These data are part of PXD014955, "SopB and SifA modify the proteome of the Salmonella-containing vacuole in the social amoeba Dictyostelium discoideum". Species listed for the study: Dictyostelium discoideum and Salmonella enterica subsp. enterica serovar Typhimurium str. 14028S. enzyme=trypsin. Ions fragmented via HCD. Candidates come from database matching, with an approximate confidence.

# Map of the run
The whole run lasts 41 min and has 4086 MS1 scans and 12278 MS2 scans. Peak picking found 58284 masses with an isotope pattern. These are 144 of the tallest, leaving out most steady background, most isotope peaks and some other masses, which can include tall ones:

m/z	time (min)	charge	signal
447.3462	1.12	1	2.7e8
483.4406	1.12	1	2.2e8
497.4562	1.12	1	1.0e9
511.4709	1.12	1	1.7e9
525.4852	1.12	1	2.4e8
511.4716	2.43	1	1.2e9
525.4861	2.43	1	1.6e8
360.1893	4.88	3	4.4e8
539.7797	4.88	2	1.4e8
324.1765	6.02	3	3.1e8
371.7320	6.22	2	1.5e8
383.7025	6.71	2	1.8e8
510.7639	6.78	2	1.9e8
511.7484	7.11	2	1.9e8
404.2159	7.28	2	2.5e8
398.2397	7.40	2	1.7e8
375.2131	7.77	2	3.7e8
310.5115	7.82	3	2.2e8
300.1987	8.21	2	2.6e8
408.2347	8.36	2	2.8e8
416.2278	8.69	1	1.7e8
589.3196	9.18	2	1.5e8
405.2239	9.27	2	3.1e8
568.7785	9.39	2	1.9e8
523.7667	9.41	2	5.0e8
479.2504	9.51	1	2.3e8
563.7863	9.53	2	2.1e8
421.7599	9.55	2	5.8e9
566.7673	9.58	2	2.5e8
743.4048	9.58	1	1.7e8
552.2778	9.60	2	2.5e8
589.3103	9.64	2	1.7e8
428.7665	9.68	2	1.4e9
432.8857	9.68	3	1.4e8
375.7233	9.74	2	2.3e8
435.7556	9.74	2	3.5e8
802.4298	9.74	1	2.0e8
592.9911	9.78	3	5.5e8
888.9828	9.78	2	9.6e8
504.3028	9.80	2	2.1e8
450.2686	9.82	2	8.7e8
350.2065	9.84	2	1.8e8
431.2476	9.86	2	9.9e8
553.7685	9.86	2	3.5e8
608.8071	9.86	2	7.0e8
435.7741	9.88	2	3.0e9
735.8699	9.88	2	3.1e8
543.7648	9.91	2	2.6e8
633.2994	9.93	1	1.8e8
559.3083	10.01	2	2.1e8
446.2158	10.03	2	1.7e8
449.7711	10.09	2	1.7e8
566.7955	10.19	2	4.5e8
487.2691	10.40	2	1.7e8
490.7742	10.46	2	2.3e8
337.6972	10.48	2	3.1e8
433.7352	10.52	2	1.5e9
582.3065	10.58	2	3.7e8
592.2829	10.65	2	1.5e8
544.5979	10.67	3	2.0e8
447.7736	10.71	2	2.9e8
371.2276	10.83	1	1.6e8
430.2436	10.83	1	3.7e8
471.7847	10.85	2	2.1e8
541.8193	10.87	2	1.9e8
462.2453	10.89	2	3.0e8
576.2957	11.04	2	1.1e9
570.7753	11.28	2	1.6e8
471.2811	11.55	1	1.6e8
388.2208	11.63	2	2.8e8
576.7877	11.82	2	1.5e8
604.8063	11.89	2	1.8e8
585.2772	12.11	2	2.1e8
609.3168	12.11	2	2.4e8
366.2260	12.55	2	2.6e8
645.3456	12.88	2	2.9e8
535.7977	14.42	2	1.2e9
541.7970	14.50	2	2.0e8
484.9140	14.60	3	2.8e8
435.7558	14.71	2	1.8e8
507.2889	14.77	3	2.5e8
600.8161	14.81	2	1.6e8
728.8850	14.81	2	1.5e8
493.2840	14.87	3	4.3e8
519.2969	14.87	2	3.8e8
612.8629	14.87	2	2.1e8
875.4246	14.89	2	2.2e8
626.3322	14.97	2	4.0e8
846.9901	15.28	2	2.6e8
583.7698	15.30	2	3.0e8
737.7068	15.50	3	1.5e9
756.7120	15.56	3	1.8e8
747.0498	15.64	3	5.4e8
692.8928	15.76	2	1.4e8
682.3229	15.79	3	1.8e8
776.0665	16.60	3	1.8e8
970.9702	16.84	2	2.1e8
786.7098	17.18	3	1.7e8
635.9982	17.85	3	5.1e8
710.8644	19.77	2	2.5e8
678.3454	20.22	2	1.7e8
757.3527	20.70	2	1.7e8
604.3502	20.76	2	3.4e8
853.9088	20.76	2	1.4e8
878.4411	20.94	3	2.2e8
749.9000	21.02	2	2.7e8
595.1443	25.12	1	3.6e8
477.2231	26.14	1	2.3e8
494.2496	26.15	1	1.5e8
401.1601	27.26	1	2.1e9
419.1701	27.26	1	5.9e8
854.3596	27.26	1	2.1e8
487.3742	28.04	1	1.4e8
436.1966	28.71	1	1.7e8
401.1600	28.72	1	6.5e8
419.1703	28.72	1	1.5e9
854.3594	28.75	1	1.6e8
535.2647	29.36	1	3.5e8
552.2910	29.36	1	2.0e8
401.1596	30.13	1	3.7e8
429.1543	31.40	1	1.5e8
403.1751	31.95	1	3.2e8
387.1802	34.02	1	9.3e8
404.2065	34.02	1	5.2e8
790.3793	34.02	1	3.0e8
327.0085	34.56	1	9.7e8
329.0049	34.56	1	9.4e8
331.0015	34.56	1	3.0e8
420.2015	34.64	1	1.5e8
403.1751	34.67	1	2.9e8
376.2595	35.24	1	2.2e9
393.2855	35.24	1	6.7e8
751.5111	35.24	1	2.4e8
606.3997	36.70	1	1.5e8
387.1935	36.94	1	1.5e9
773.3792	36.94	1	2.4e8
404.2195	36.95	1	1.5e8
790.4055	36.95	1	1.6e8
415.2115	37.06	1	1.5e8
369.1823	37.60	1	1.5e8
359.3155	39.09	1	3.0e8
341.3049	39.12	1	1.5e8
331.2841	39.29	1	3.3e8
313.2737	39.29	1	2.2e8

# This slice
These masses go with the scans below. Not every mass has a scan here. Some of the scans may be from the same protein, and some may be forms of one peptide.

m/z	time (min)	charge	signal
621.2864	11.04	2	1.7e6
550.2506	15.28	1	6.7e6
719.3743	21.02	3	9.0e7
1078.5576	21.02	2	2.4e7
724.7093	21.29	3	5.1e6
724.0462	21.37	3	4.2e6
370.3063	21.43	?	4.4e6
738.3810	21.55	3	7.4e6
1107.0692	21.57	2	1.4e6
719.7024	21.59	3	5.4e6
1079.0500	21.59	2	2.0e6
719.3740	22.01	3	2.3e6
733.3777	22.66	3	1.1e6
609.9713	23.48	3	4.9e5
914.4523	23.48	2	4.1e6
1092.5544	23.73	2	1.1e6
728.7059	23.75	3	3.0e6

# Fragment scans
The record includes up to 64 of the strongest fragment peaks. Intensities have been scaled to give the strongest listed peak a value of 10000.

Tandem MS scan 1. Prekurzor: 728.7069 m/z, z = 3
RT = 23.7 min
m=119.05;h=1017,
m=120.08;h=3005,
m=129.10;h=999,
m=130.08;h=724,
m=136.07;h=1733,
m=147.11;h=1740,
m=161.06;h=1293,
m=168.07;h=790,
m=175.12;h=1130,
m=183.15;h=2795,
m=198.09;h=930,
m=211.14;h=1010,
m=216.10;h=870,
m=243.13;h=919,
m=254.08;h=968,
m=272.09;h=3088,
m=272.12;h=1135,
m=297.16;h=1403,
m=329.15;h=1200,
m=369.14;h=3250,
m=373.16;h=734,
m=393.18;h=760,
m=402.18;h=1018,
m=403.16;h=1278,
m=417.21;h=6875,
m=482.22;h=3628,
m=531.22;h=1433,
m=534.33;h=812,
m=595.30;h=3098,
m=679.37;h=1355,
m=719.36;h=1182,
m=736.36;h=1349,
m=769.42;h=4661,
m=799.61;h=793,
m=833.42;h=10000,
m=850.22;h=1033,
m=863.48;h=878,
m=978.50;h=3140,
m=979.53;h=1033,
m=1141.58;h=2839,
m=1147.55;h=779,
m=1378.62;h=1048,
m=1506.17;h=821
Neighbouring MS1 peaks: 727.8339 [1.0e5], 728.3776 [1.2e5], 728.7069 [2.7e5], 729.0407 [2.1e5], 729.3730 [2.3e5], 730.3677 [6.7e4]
Possible sequences:
1. [+27.9949]-DQPIILQC[+57.0215]LELPGAM[+15.9949]NSLK (about even)
Interpreted peaks: 129.10: y1-H2O | 130.08: y1-NH3 | 147.11: y1 | 183.15: internal-PI-CO | 211.14: internal-PI | 243.13: internal-LE | 254.08: b2-H2O | 272.09: b2 | 369.14: b3 | 402.18: internal-LQC[+57.0215] | 403.16: internal-C[+57.0215]LE | 417.21: y8^2+ | 482.22: b4 | 531.22: internal-QC[+57.0215]LE | 595.30: b5 | 736.36: y7 | 769.42: y8-CH4SO | 833.42: y8

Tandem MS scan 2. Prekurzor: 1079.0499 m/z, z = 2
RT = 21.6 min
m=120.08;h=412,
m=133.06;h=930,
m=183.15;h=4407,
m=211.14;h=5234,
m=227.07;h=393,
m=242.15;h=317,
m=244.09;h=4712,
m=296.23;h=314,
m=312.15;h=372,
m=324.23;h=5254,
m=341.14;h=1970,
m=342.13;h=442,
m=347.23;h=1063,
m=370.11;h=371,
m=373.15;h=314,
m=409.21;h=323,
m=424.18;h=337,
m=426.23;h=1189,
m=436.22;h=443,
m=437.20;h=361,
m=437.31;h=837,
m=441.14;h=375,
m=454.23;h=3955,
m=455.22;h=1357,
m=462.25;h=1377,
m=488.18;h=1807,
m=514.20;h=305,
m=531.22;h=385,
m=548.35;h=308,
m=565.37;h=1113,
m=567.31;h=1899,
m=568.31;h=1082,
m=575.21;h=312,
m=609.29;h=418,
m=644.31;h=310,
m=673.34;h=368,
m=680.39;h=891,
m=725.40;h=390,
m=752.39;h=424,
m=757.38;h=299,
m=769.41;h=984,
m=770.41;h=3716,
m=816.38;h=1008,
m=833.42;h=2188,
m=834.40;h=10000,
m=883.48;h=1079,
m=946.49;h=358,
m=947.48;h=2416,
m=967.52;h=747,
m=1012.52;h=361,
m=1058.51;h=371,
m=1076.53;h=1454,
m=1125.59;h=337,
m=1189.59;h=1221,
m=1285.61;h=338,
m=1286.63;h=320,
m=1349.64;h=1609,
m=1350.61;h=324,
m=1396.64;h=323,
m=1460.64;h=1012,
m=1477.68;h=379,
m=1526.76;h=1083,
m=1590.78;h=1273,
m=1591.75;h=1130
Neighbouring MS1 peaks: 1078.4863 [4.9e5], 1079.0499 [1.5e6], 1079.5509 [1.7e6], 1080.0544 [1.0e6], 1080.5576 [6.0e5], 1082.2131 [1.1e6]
Possible sequences:
1. DQPIILQC[+57.0215]LELPGAM[+15.9949]N[+0.9840]SLK (almost certain)
Interpreted peaks: 183.15: internal-PI-CO | 211.14: internal-PI | 227.07: b2-NH3 | 242.15: internal-LQ | 244.09: b2 | 324.23: internal-PII | 341.14: b3 | 347.23: y3 | 373.15: internal-PGAM[+15.9949] | 426.23: a4 | 436.22: b4-H2O | 437.20: b4-NH3 | 437.31: internal-PIIL | 454.23: b4 | 462.25: y4 | 488.18: internal-PGAM[+15.9949]N[+0.9840] | 531.22: internal-QC[+57.0215]LE | 565.37: internal-PIILQ | 567.31: b5 | 575.21: internal-PGAM[+15.9949]N[+0.9840]S | 609.29: y5 | 673.34: y7-CH4SO | 680.39: b6 | 725.40: internal-PIILQC[+57.0215] | 770.41: y8-CH4SO | 816.38: y8-H2O | 834.40: y8 | 883.48: y9-CH4SO | 947.48: y9 | 1012.52: y18-H2O^2+ | 1058.51: y10-H2O | 1076.53: y10 | 1189.59: y11 | 1349.64: y12 | 1477.68: y13 | 1590.78: y14

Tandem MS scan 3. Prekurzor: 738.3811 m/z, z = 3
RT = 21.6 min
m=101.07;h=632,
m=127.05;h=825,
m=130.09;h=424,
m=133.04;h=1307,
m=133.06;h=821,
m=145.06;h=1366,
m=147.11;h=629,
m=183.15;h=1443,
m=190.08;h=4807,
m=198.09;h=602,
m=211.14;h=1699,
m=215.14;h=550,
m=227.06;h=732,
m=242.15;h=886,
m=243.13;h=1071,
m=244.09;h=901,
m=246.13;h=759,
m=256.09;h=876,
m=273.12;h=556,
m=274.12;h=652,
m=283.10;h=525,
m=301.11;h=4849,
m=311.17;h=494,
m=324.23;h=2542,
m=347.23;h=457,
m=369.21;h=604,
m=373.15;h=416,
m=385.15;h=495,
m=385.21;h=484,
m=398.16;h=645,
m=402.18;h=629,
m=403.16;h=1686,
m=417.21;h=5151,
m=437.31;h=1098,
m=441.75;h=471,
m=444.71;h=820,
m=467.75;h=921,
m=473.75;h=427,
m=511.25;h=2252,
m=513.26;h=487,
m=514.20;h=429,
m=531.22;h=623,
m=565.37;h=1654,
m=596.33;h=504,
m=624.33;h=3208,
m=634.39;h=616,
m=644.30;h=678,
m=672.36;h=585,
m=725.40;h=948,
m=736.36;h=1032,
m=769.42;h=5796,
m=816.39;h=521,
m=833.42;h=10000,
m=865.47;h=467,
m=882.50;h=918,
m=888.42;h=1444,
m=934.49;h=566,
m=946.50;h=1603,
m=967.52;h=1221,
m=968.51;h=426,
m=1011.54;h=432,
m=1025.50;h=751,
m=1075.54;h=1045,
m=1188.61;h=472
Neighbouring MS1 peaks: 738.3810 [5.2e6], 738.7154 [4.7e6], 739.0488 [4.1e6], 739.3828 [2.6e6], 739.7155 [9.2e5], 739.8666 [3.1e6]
Possible sequences:
1. [+57.0215]-DQPIILQC[+57.0215]LELPGAM[+15.9949]NSLK (about even)
2. D[+57.0215]QPIILQC[+57.0215]LELPGAM[+15.9949]NSLK (less likely)
Interpreted peaks, assuming the first: 101.07: Imm-Q | 130.09: y1-NH3 | 133.04: Imm-C(cam) | 145.06: a1 | 147.11: y1 | 183.15: internal-PI-CO | 211.14: internal-PI | 215.14: internal-LE-CO | 242.15: internal-LQ | 243.13: internal-LE | 246.13: internal-C[+57.0215]L-CO | 273.12: a2 | 274.12: internal-C[+57.0215]L | 283.10: b2-H2O | 301.11: b2 | 324.23: internal-PII | 347.23: y3 | 373.15: internal-PGAM[+15.9949] | 385.15: internal-C[+57.0215]LE-H2O | 385.21: y8-CH4SO^2+ | 398.16: b3 | 402.18: internal-LQC[+57.0215] | 403.16: internal-C[+57.0215]LE | 417.21: y8^2+ | 437.31: internal-PIIL | 441.75: y9-CH4SO^2+ | 473.75: y9^2+ | 511.25: b4 | 531.22: internal-QC[+57.0215]LE | 565.37: internal-PIILQ | 596.33: a5 | 624.33: b5 | 672.36: y7-CH4SO | 725.40: internal-PIILQC[+57.0215] | 736.36: y7 | 769.42: y8-CH4SO | 816.39: y8-NH3 | 833.42: y8 | 865.47: b7 | 882.50: y9-CH4SO | 946.50: y9 | 1011.54: y10-CH4SO | 1025.50: b8 | 1075.54: y10

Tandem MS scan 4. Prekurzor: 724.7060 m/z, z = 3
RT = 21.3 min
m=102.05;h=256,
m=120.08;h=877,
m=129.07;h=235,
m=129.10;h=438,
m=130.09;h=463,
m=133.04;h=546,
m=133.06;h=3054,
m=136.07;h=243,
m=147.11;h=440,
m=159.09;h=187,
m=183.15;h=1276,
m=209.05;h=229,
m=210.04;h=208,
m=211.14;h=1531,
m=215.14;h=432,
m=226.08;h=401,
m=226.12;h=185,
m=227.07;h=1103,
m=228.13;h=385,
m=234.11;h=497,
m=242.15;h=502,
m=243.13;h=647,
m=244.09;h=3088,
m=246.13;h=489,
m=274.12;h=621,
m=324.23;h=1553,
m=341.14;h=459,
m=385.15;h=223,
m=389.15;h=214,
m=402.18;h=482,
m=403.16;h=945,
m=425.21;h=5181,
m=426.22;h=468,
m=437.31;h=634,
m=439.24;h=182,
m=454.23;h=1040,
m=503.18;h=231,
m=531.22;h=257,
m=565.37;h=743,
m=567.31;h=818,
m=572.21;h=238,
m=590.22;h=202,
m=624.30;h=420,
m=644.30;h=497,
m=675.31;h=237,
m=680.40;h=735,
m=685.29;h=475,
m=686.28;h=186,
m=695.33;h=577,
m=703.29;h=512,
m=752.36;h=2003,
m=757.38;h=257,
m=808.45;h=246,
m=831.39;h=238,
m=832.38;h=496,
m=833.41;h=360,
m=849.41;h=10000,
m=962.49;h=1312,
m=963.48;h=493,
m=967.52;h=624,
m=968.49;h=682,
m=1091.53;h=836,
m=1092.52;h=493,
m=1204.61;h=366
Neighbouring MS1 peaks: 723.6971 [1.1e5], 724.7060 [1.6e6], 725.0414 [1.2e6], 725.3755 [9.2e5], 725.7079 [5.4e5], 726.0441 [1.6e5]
Relative to scan 2, the neutral mass is about 15.01 Da heavier. Recurring here: that scan's b2, b3, b4, b5 and b6. Shifted by that mass: that scan's y5 to 624.30, y8 to 849.41, y9 to 962.49, y10 to 1091.53, y11 to 1204.61.
Possible sequences:
1. DQPIILQC[+57.0215]LELPGAM[+31.9898]NSLK (highly likely)
Interpreted peaks: 102.05: Imm-E | 129.07: internal-GA | 129.10: y1-H2O | 130.09: y1-NH3 | 133.04: Imm-C(cam) | 147.11: y1 | 183.15: internal-PI-CO | 211.14: internal-PI | 215.14: internal-LE-CO | 226.08: b2-H2O | 226.12: internal-QP | 227.07: b2-NH3 | 242.15: internal-LQ | 243.13: internal-LE | 244.09: b2 | 246.13: internal-C[+57.0215]L-CO | 274.12: internal-C[+57.0215]L | 324.23: internal-PII | 341.14: b3 | 385.15: internal-C[+57.0215]LE-H2O | 389.15: internal-PGAM[+31.9898] | 402.18: internal-LQC[+57.0215] | 403.16: internal-C[+57.0215]LE | 425.21: y8^2+ | 437.31: internal-PIIL | 454.23: b4 | 531.22: internal-QC[+57.0215]LE | 565.37: internal-PIILQ | 567.31: b5 | 590.22: internal-PGAM[+31.9898]NS | 624.30: y5 | 680.40: b6 | 695.33: y6 | 752.36: y7 | 808.45: b7 | 832.38: y8-NH3 | 849.41: y8 | 962.49: y9 | 968.49: b8 | 1091.53: y10 | 1204.61: y11

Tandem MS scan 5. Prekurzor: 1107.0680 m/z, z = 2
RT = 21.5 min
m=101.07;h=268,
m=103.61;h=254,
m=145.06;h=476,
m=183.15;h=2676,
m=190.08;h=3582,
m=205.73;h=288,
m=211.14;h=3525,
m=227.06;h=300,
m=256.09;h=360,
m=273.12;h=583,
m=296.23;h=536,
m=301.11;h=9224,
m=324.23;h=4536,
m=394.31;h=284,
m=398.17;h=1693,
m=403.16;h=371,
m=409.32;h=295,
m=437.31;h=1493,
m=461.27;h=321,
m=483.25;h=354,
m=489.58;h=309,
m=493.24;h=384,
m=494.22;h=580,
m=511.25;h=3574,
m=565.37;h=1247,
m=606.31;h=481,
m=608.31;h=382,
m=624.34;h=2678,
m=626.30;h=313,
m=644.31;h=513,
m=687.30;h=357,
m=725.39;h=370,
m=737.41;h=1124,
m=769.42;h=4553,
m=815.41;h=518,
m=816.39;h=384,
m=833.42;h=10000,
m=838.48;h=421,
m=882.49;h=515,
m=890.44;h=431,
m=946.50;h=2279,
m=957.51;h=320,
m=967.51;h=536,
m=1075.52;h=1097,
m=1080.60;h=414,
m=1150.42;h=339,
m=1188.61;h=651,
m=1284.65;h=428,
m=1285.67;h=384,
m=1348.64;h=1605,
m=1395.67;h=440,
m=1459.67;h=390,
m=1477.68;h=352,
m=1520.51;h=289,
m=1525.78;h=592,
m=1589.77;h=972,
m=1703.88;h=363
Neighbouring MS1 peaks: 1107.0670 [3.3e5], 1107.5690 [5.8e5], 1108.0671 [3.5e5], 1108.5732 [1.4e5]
Possible sequences:
1. [+57.0215]-DQPIILQC[+57.0215]LELPGAM[+15.9949]NSLK (more likely than not)
2. D[+57.0215]QPIILQC[+57.0215]LELPGAM[+15.9949]NSLK (less likely)
Interpreted peaks, assuming the first: 101.07: Imm-Q | 145.06: a1 | 183.15: internal-PI-CO | 211.14: internal-PI | 273.12: a2 | 301.11: b2 | 324.23: internal-PII | 398.17: b3 | 403.16: internal-C[+57.0215]LE | 437.31: internal-PIIL | 461.27: y4 | 483.25: a4 | 493.24: b4-H2O | 494.22: b4-NH3 | 511.25: b4 | 565.37: internal-PIILQ | 606.31: b5-H2O | 608.31: y5 | 624.34: b5 | 725.39: internal-PIILQC[+57.0215] | 737.41: b6 | 769.42: y8-CH4SO | 815.41: y8-H2O | 816.39: y8-NH3 | 833.42: y8 | 946.50: y9 | 1188.61: y11 | 1348.64: y12 | 1459.67: y13-NH3

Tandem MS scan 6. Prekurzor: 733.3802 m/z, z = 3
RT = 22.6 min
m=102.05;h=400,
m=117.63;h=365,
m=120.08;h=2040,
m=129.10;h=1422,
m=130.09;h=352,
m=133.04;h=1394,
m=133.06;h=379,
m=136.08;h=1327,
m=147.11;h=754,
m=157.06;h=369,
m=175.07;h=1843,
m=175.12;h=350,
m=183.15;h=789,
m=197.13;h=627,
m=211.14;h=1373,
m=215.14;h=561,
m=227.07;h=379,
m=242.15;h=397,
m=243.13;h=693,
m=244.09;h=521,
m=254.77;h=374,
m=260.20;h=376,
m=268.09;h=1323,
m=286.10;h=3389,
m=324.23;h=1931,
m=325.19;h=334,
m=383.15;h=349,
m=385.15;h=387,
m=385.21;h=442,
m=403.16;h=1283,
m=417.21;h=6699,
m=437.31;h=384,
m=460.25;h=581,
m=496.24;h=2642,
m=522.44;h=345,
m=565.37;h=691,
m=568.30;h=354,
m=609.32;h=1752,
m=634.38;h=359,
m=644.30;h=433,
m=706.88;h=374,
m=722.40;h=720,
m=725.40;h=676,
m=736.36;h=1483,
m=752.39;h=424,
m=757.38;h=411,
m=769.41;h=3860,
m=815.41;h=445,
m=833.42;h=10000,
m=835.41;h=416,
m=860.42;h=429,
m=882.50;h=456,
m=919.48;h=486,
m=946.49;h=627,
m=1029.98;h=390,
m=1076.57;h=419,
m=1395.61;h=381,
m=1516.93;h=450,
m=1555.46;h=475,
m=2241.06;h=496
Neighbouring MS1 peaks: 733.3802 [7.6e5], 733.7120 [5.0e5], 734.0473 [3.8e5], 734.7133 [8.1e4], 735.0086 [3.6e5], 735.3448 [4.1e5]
Possible sequences:
1. [+42.0106]-DQPIILQC[+57.0215]LELPGAM[+15.9949]NSLK (highly likely)
Interpreted peaks: 102.05: Imm-E | 129.10: y1-H2O | 130.09: y1-NH3 | 133.04: Imm-C(cam) | 147.11: y1 | 183.15: internal-PI-CO | 211.14: internal-PI | 215.14: internal-LE-CO | 242.15: internal-LQ | 243.13: internal-LE | 260.20: y2 | 268.09: b2-H2O | 286.10: b2 | 324.23: internal-PII | 383.15: b3 | 385.15: internal-C[+57.0215]LE-H2O | 385.21: y8-CH4SO^2+ | 403.16: internal-C[+57.0215]LE | 417.21: y8^2+ | 437.31: internal-PIIL | 496.24: b4 | 565.37: internal-PIILQ | 609.32: b5 | 722.40: b6 | 725.40: internal-PIILQC[+57.0215] | 736.36: y7 | 769.41: y8-CH4SO | 815.41: y8-H2O | 833.42: y8 | 882.50: y9-CH4SO | 946.49: y9

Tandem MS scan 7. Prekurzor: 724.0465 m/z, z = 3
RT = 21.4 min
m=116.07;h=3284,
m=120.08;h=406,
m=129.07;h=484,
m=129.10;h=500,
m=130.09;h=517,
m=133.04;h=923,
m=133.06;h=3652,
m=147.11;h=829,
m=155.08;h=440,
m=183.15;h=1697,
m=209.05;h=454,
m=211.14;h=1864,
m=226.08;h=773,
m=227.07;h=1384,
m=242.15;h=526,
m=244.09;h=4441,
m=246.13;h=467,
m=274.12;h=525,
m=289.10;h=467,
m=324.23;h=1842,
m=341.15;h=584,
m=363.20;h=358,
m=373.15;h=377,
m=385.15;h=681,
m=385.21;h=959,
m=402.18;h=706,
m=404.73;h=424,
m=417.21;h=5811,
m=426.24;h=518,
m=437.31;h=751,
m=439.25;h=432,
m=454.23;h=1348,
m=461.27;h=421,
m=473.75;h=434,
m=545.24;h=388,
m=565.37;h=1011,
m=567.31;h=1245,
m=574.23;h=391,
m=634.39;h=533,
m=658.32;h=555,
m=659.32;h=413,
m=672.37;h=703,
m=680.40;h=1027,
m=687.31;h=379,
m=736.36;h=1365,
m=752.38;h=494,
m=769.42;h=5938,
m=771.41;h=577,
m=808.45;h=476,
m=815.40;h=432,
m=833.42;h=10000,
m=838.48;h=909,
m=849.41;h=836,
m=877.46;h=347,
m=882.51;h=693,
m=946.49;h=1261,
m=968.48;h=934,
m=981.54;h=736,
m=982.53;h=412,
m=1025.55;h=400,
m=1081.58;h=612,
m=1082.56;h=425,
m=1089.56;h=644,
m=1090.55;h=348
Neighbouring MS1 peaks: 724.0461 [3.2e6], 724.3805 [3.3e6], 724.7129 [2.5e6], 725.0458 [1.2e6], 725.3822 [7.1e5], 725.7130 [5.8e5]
Compared with scan 2, this peptide measures about 13.03 Da heavier. The peaks in common include scan 2's b2, b3, b4, b5 and b6. Shifted by that mass: that scan's y10 to 1089.56.
Possible sequences:
1. DQPIILQC[+57.0215]LE[+14.0157]LPGAM[+15.9949]NSLK (highly likely)
Interpreted peaks: 129.07: internal-GA | 129.10: y1-H2O | 130.09: y1-NH3 | 133.04: Imm-C(cam) | 147.11: y1 | 155.08: internal-PG | 183.15: internal-PI-CO | 211.14: internal-PI | 226.08: b2-H2O | 227.07: b2-NH3 | 242.15: internal-LQ | 244.09: b2 | 246.13: internal-C[+57.0215]L-CO | 274.12: internal-C[+57.0215]L | 289.10: internal-QC[+57.0215] | 324.23: internal-PII | 341.15: b3 | 373.15: internal-PGAM[+15.9949] | 385.21: y8-CH4SO^2+ | 402.18: internal-LQC[+57.0215] | 417.21: y8^2+ | 437.31: internal-PIIL | 454.23: b4 | 461.27: y4 | 473.75: y9^2+ | 545.24: internal-QC[+57.0215]LE[+14.0157] | 565.37: internal-PIILQ | 567.31: b5 | 574.23: internal-PGAM[+15.9949]NS | 672.37: y7-CH4SO | 680.40: b6 | 736.36: y7 | 769.42: y8-CH4SO | 808.45: b7 | 815.40: y8-H2O | 833.42: y8 | 882.51: y9-CH4SO | 946.49: y9 | 968.48: b8 | 1081.58: b9 | 1089.56: y10

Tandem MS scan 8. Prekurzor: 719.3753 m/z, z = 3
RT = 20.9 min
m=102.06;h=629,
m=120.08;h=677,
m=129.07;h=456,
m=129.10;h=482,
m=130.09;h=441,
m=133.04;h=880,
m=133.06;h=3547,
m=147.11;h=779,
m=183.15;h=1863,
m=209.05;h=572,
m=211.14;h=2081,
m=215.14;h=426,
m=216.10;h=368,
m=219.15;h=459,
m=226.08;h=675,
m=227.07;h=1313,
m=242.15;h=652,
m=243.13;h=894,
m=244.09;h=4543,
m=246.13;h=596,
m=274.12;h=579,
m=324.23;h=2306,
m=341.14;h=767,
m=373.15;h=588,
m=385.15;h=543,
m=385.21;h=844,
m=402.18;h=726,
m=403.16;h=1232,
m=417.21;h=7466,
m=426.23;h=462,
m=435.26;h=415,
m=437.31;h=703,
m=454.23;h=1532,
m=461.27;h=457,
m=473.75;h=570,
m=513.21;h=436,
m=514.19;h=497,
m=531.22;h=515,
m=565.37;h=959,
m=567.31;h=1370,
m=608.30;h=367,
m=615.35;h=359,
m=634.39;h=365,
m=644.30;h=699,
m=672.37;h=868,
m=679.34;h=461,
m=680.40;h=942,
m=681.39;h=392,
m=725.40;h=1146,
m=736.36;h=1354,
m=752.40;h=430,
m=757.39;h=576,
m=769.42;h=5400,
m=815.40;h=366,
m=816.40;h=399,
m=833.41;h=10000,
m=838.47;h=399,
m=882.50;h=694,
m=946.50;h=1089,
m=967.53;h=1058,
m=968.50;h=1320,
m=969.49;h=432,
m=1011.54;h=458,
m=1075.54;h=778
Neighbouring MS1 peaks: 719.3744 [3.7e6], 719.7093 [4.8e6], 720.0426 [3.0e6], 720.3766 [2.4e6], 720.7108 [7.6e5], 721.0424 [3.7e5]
Compared with scan 2, the neutral mass is about 0.98 Da lighter. The peaks in common include that scan's b2, b3, b4, b5 and b6. Shifted by that mass: scan 2's y4 to 461.27, y5 to 608.30, y8 to 833.41, y9 to 946.50, y10 to 1075.54.
Possible sequences:
1. DQPIILQC[+57.0215]LELPGAM[+15.9949]NSLK (almost certain)
Interpreted peaks: 102.06: Imm-E | 129.07: internal-GA | 129.10: y1-H2O | 130.09: y1-NH3 | 133.04: Imm-C(cam) | 147.11: y1 | 183.15: internal-PI-CO | 211.14: internal-PI | 215.14: internal-LE-CO | 216.10: a2 | 226.08: b2-H2O | 227.07: b2-NH3 | 242.15: internal-LQ | 243.13: internal-LE | 244.09: b2 | 246.13: internal-C[+57.0215]L-CO | 274.12: internal-C[+57.0215]L | 324.23: internal-PII | 341.14: b3 | 373.15: internal-PGAM[+15.9949] | 385.15: internal-C[+57.0215]LE-H2O | 385.21: y8-CH4SO^2+ | 402.18: internal-LQC[+57.0215] | 403.16: internal-C[+57.0215]LE | 417.21: y8^2+ | 426.23: a4 | 437.31: internal-PIIL | 454.23: b4 | 461.27: y4 | 473.75: y9^2+ | 531.22: internal-QC[+57.0215]LE | 565.37: internal-PIILQ | 567.31: b5 | 608.30: y5 | 615.35: y6-CH4SO | 672.37: y7-CH4SO | 679.34: y6 | 680.40: b6 | 725.40: internal-PIILQC[+57.0215] | 736.36: y7 | 769.42: y8-CH4SO | 815.40: y8-H2O | 833.41: y8 | 882.50: y9-CH4SO | 946.50: y9 | 1011.54: y10-CH4SO | 1075.54: y10

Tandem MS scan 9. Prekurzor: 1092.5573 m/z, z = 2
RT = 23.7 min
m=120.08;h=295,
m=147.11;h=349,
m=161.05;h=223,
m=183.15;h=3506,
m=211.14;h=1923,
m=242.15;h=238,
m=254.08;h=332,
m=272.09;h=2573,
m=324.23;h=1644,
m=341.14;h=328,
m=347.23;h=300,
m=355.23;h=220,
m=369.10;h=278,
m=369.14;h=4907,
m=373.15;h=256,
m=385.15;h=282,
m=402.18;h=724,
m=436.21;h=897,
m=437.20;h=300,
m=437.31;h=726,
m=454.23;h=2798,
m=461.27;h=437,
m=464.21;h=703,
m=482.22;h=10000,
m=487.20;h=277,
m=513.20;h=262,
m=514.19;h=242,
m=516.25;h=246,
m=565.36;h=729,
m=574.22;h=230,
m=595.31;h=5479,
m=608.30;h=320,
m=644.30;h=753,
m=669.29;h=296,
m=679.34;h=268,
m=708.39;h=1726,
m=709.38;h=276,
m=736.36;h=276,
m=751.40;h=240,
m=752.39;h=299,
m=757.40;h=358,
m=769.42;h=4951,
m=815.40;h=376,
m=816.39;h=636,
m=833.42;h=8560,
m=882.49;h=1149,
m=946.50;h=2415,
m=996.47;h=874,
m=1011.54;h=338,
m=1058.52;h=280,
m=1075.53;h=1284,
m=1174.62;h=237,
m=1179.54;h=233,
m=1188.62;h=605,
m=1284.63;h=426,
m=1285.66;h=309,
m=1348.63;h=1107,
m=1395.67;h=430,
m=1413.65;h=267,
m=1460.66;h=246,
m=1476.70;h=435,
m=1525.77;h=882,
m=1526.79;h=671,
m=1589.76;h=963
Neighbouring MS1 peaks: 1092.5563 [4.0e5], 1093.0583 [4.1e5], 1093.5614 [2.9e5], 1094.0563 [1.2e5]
Relative to scan 8, this peptide measures about 28.00 Da heavier. Shared peaks include scan 8's y1, y4, y5, y6, y7, y8 and y9. Shifted by that mass: that scan's b2 to 272.09, b3 to 369.14, b4 to 482.22, b5 to 595.31, b6 to 708.39.
Possible sequences:
1. [+27.9949]-DQPIILQC[+57.0215]LELPGAM[+15.9949]NSLK (highly likely)
Interpreted peaks: 147.11: y1 | 183.15: internal-PI-CO | 211.14: internal-PI | 242.15: internal-LQ | 254.08: b2-H2O | 272.09: b2 | 324.23: internal-PII | 341.14: a3 | 347.23: y3 | 355.23: internal-ILQ | 369.14: b3 | 373.15: internal-PGAM[+15.9949] | 402.18: internal-LQC[+57.0215] | 437.31: internal-PIIL | 454.23: a4 | 461.27: y4 | 464.21: b4-H2O | 482.22: b4 | 487.20: internal-PGAM[+15.9949]N | 516.25: internal-C[+57.0215]LEL | 565.36: internal-PIILQ | 574.22: internal-PGAM[+15.9949]NS | 595.31: b5 | 608.30: y5 | 679.34: y6 | 708.39: b6 | 736.36: y7 | 769.42: y8-CH4SO | 815.40: y8-H2O | 816.39: y8-NH3 | 833.42: y8 | 946.50: y9 | 996.47: b8 | 1011.54: y10-CH4SO | 1058.52: y10-NH3 | 1188.62: y11

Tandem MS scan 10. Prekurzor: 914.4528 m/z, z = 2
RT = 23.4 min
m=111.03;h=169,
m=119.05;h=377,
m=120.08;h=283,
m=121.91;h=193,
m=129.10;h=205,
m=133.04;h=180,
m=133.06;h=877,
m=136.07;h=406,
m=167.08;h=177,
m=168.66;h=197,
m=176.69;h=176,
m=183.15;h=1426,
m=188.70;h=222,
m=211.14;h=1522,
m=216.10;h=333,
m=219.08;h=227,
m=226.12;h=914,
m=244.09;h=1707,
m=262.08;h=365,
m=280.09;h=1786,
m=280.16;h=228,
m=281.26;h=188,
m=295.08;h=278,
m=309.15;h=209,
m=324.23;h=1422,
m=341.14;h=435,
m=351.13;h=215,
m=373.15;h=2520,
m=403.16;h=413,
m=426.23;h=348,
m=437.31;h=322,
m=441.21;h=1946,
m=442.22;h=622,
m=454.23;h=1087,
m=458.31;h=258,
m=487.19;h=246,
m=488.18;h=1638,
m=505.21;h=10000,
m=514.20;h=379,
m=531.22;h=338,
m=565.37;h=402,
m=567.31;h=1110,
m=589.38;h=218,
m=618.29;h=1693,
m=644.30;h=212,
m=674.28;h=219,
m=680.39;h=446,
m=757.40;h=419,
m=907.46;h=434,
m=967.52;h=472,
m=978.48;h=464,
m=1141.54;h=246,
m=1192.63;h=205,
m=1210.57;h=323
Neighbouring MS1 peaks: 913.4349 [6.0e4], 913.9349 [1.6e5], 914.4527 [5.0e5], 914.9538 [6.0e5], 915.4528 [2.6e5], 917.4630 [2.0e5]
Compared with scan 8, this peptide measures about 328.21 Da lighter. Shared peaks include scan 8's b2, b3, b4, b5 and b6. Shifted by that mass: scan 8's y4 to 133.06 (y1 here), y5 to 280.09 (y2 here), y6 to 351.13 (y3 here), y8 to 505.21 (y5 here), y9 to 618.29 (y6 here).
Possible sequences:
1. DQPIILQC[+57.0215]LELPGAM[+15.9949]N (almost certain)
Interpreted peaks: 133.04: Imm-C(cam) | 133.06: y1 | 183.15: internal-PI-CO | 211.14: internal-PI | 216.10: a2 | 219.08: internal-AM[+15.9949] | 226.12: internal-QP | 244.09: b2 | 262.08: y2-H2O | 280.09: y2 | 324.23: internal-PII | 341.14: b3 | 351.13: y3 | 373.15: internal-PGAM[+15.9949] | 403.16: internal-C[+57.0215]LE | 426.23: a4 | 437.31: internal-PIIL | 441.21: y5-CH4SO | 454.23: b4 | 488.18: y5-NH3 | 505.21: y5 | 531.22: internal-QC[+57.0215]LE | 565.37: internal-PIILQ | 567.31: b5 | 618.29: y6 | 680.39: b6

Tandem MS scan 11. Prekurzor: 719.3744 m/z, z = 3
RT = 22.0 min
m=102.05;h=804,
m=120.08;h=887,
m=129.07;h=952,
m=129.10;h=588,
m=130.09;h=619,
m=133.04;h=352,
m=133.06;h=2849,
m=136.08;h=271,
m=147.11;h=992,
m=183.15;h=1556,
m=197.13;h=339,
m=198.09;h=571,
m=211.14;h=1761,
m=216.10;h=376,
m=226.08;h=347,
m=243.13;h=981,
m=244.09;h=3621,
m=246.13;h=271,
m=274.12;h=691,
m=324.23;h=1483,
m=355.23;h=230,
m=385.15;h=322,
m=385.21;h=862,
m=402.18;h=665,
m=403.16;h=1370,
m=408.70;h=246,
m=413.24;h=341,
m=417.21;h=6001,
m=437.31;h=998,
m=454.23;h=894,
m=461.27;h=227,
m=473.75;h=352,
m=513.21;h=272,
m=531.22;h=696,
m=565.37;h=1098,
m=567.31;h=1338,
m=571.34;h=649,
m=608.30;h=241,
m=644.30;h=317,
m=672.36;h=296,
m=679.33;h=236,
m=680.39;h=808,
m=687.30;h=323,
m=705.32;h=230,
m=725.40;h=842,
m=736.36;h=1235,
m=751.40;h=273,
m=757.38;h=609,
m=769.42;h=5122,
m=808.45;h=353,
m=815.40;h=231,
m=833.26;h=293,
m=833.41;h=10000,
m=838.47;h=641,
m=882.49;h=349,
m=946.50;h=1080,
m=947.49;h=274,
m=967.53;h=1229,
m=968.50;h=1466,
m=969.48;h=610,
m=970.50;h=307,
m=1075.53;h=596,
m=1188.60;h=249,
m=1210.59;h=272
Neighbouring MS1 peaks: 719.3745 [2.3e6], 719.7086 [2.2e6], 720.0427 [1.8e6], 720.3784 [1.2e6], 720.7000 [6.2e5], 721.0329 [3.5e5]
The same precursor as scan 8. Recurring here: that scan's y4, y5, y7, y8, y8^2+, y9, y9^2+ and y10.
Possible sequences:
1. DQPIILQC[+57.0215]LELPGAM[+15.9949]NSLK (almost certain)
Interpreted peaks: 102.05: Imm-E | 129.07: internal-GA | 129.10: y1-H2O | 130.09: y1-NH3 | 133.04: Imm-C(cam) | 147.11: y1 | 183.15: internal-PI-CO | 211.14: internal-PI | 216.10: a2 | 226.08: b2-H2O | 243.13: internal-LE | 244.09: b2 | 246.13: internal-C[+57.0215]L-CO | 274.12: internal-C[+57.0215]L | 324.23: internal-PII | 355.23: internal-ILQ | 385.15: internal-C[+57.0215]LE-H2O | 385.21: y8-CH4SO^2+ | 402.18: internal-LQC[+57.0215] | 403.16: internal-C[+57.0215]LE | 408.70: y8-NH3^2+ | 417.21: y8^2+ | 437.31: internal-PIIL | 454.23: b4 | 461.27: y4 | 473.75: y9^2+ | 531.22: internal-QC[+57.0215]LE | 565.37: internal-PIILQ | 567.31: b5 | 608.30: y5 | 672.36: y7-CH4SO | 680.39: b6 | 725.40: internal-PIILQC[+57.0215] | 736.36: y7 | 769.42: y8-CH4SO | 808.45: b7 | 815.40: y8-H2O | 833.41: y8 | 946.50: y9 | 1075.53: y10

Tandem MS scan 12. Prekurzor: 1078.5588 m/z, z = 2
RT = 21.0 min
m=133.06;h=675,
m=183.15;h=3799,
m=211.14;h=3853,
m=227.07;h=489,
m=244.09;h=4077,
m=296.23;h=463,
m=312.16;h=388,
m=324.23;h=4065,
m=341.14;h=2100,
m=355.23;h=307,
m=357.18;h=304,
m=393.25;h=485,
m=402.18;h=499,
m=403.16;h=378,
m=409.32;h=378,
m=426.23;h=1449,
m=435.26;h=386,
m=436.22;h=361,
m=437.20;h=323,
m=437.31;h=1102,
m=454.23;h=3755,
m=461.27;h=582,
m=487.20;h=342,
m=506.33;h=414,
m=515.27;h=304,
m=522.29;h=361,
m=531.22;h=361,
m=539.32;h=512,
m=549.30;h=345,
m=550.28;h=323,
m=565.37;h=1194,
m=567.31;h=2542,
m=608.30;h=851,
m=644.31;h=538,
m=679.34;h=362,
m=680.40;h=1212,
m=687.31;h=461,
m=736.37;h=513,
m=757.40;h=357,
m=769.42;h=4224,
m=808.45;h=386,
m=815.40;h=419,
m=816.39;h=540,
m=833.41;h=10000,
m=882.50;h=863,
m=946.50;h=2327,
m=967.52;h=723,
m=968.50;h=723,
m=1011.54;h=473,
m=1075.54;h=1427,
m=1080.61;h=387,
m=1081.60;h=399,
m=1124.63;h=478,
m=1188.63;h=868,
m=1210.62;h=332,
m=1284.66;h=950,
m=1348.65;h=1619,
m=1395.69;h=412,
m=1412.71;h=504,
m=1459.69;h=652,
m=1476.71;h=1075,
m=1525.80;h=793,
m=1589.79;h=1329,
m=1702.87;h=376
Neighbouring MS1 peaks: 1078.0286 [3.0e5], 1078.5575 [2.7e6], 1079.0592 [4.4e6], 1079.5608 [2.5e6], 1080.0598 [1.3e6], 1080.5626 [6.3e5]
Same neutral mass as scan 8, at another charge and at about the same time. Recurring here: that scan's b6, y4, y5, y6, y7, y8, y9 and y10.
Possible sequences:
1. DQPIILQC[+57.0215]LELPGAM[+15.9949]NSLK (almost certain)
Interpreted peaks: 183.15: internal-PI-CO | 211.14: internal-PI | 227.07: b2-NH3 | 244.09: b2 | 324.23: internal-PII | 341.14: b3 | 355.23: internal-ILQ | 402.18: internal-LQC[+57.0215] | 403.16: internal-C[+57.0215]LE | 426.23: a4 | 436.22: b4-H2O | 437.20: b4-NH3 | 437.31: internal-PIIL | 454.23: b4 | 461.27: y4 | 487.20: internal-PGAM[+15.9949]N | 515.27: internal-ILQC[+57.0215] | 531.22: internal-QC[+57.0215]LE | 539.32: a5 | 549.30: b5-H2O | 550.28: b5-NH3 | 565.37: internal-PIILQ | 567.31: b5 | 608.30: y5 | 679.34: y6 | 680.40: b6 | 736.37: y7 | 769.42: y8-CH4SO | 808.45: b7 | 815.40: y8-H2O | 816.39: y8-NH3 | 833.41: y8 | 882.50: y9-CH4SO | 946.50: y9 | 1011.54: y10-CH4SO | 1075.54: y10 | 1124.63: y11-CH4SO | 1188.63: y11 | 1284.66: y12-CH4SO | 1348.65: y12 | 1412.71: y13-CH4SO | 1459.69: y13-NH3 | 1476.71: y13 | 1525.80: y14-CH4SO | 1589.79: y14 | 1702.87: y15

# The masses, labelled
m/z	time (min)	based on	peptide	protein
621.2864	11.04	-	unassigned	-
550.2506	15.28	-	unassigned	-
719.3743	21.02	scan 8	DQPIILQC[+57.0215]LELPGAM[+15.9949]NSLK	mdhB
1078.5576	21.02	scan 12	DQPIILQC[+57.0215]LELPGAM[+15.9949]NSLK	mdhB
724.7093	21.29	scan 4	DQPIILQC[+57.0215]LELPGAM[+31.9898]NSLK	mdhB
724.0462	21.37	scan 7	DQPIILQC[+57.0215]LE[+14.0157]LPGAM[+15.9949]NSLK	mdhB
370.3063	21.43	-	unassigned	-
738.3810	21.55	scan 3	[+57.0215]-DQPIILQC[+57.0215]LELPGAM[+15.9949]NSLK (only a guess)	mdhB, if the peptide is right
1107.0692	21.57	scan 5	[+57.0215]-DQPIILQC[+57.0215]LELPGAM[+15.9949]NSLK (uncertain)	mdhB, if the peptide is right
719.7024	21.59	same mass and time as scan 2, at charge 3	DQPIILQC[+57.0215]LELPGAM[+15.9949]N[+0.9840]SLK	mdhB
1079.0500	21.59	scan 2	DQPIILQC[+57.0215]LELPGAM[+15.9949]N[+0.9840]SLK	mdhB
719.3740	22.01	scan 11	DQPIILQC[+57.0215]LELPGAM[+15.9949]NSLK	mdhB
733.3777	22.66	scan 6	[+42.0106]-DQPIILQC[+57.0215]LELPGAM[+15.9949]NSLK	mdhB
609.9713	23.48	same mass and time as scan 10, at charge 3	DQPIILQC[+57.0215]LELPGAM[+15.9949]N	mdhB
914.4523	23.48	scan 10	DQPIILQC[+57.0215]LELPGAM[+15.9949]N	mdhB
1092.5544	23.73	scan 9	[+27.9949]-DQPIILQC[+57.0215]LELPGAM[+15.9949]NSLK	mdhB
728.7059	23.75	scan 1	[+27.9949]-DQPIILQC[+57.0215]LELPGAM[+15.9949]NSLK (only a guess)	mdhB, if the peptide is right

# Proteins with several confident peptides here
- Scans 2, 4, 6, 7, 8, 9, 10, 11 and 12: 2 peptides of Probable malate dehydrogenase 2, mitochondrial (mdhB, Q54D04). These scans cover residues 53-71 of its 348 residues. Scans 1, 3 and 5 may belong here too.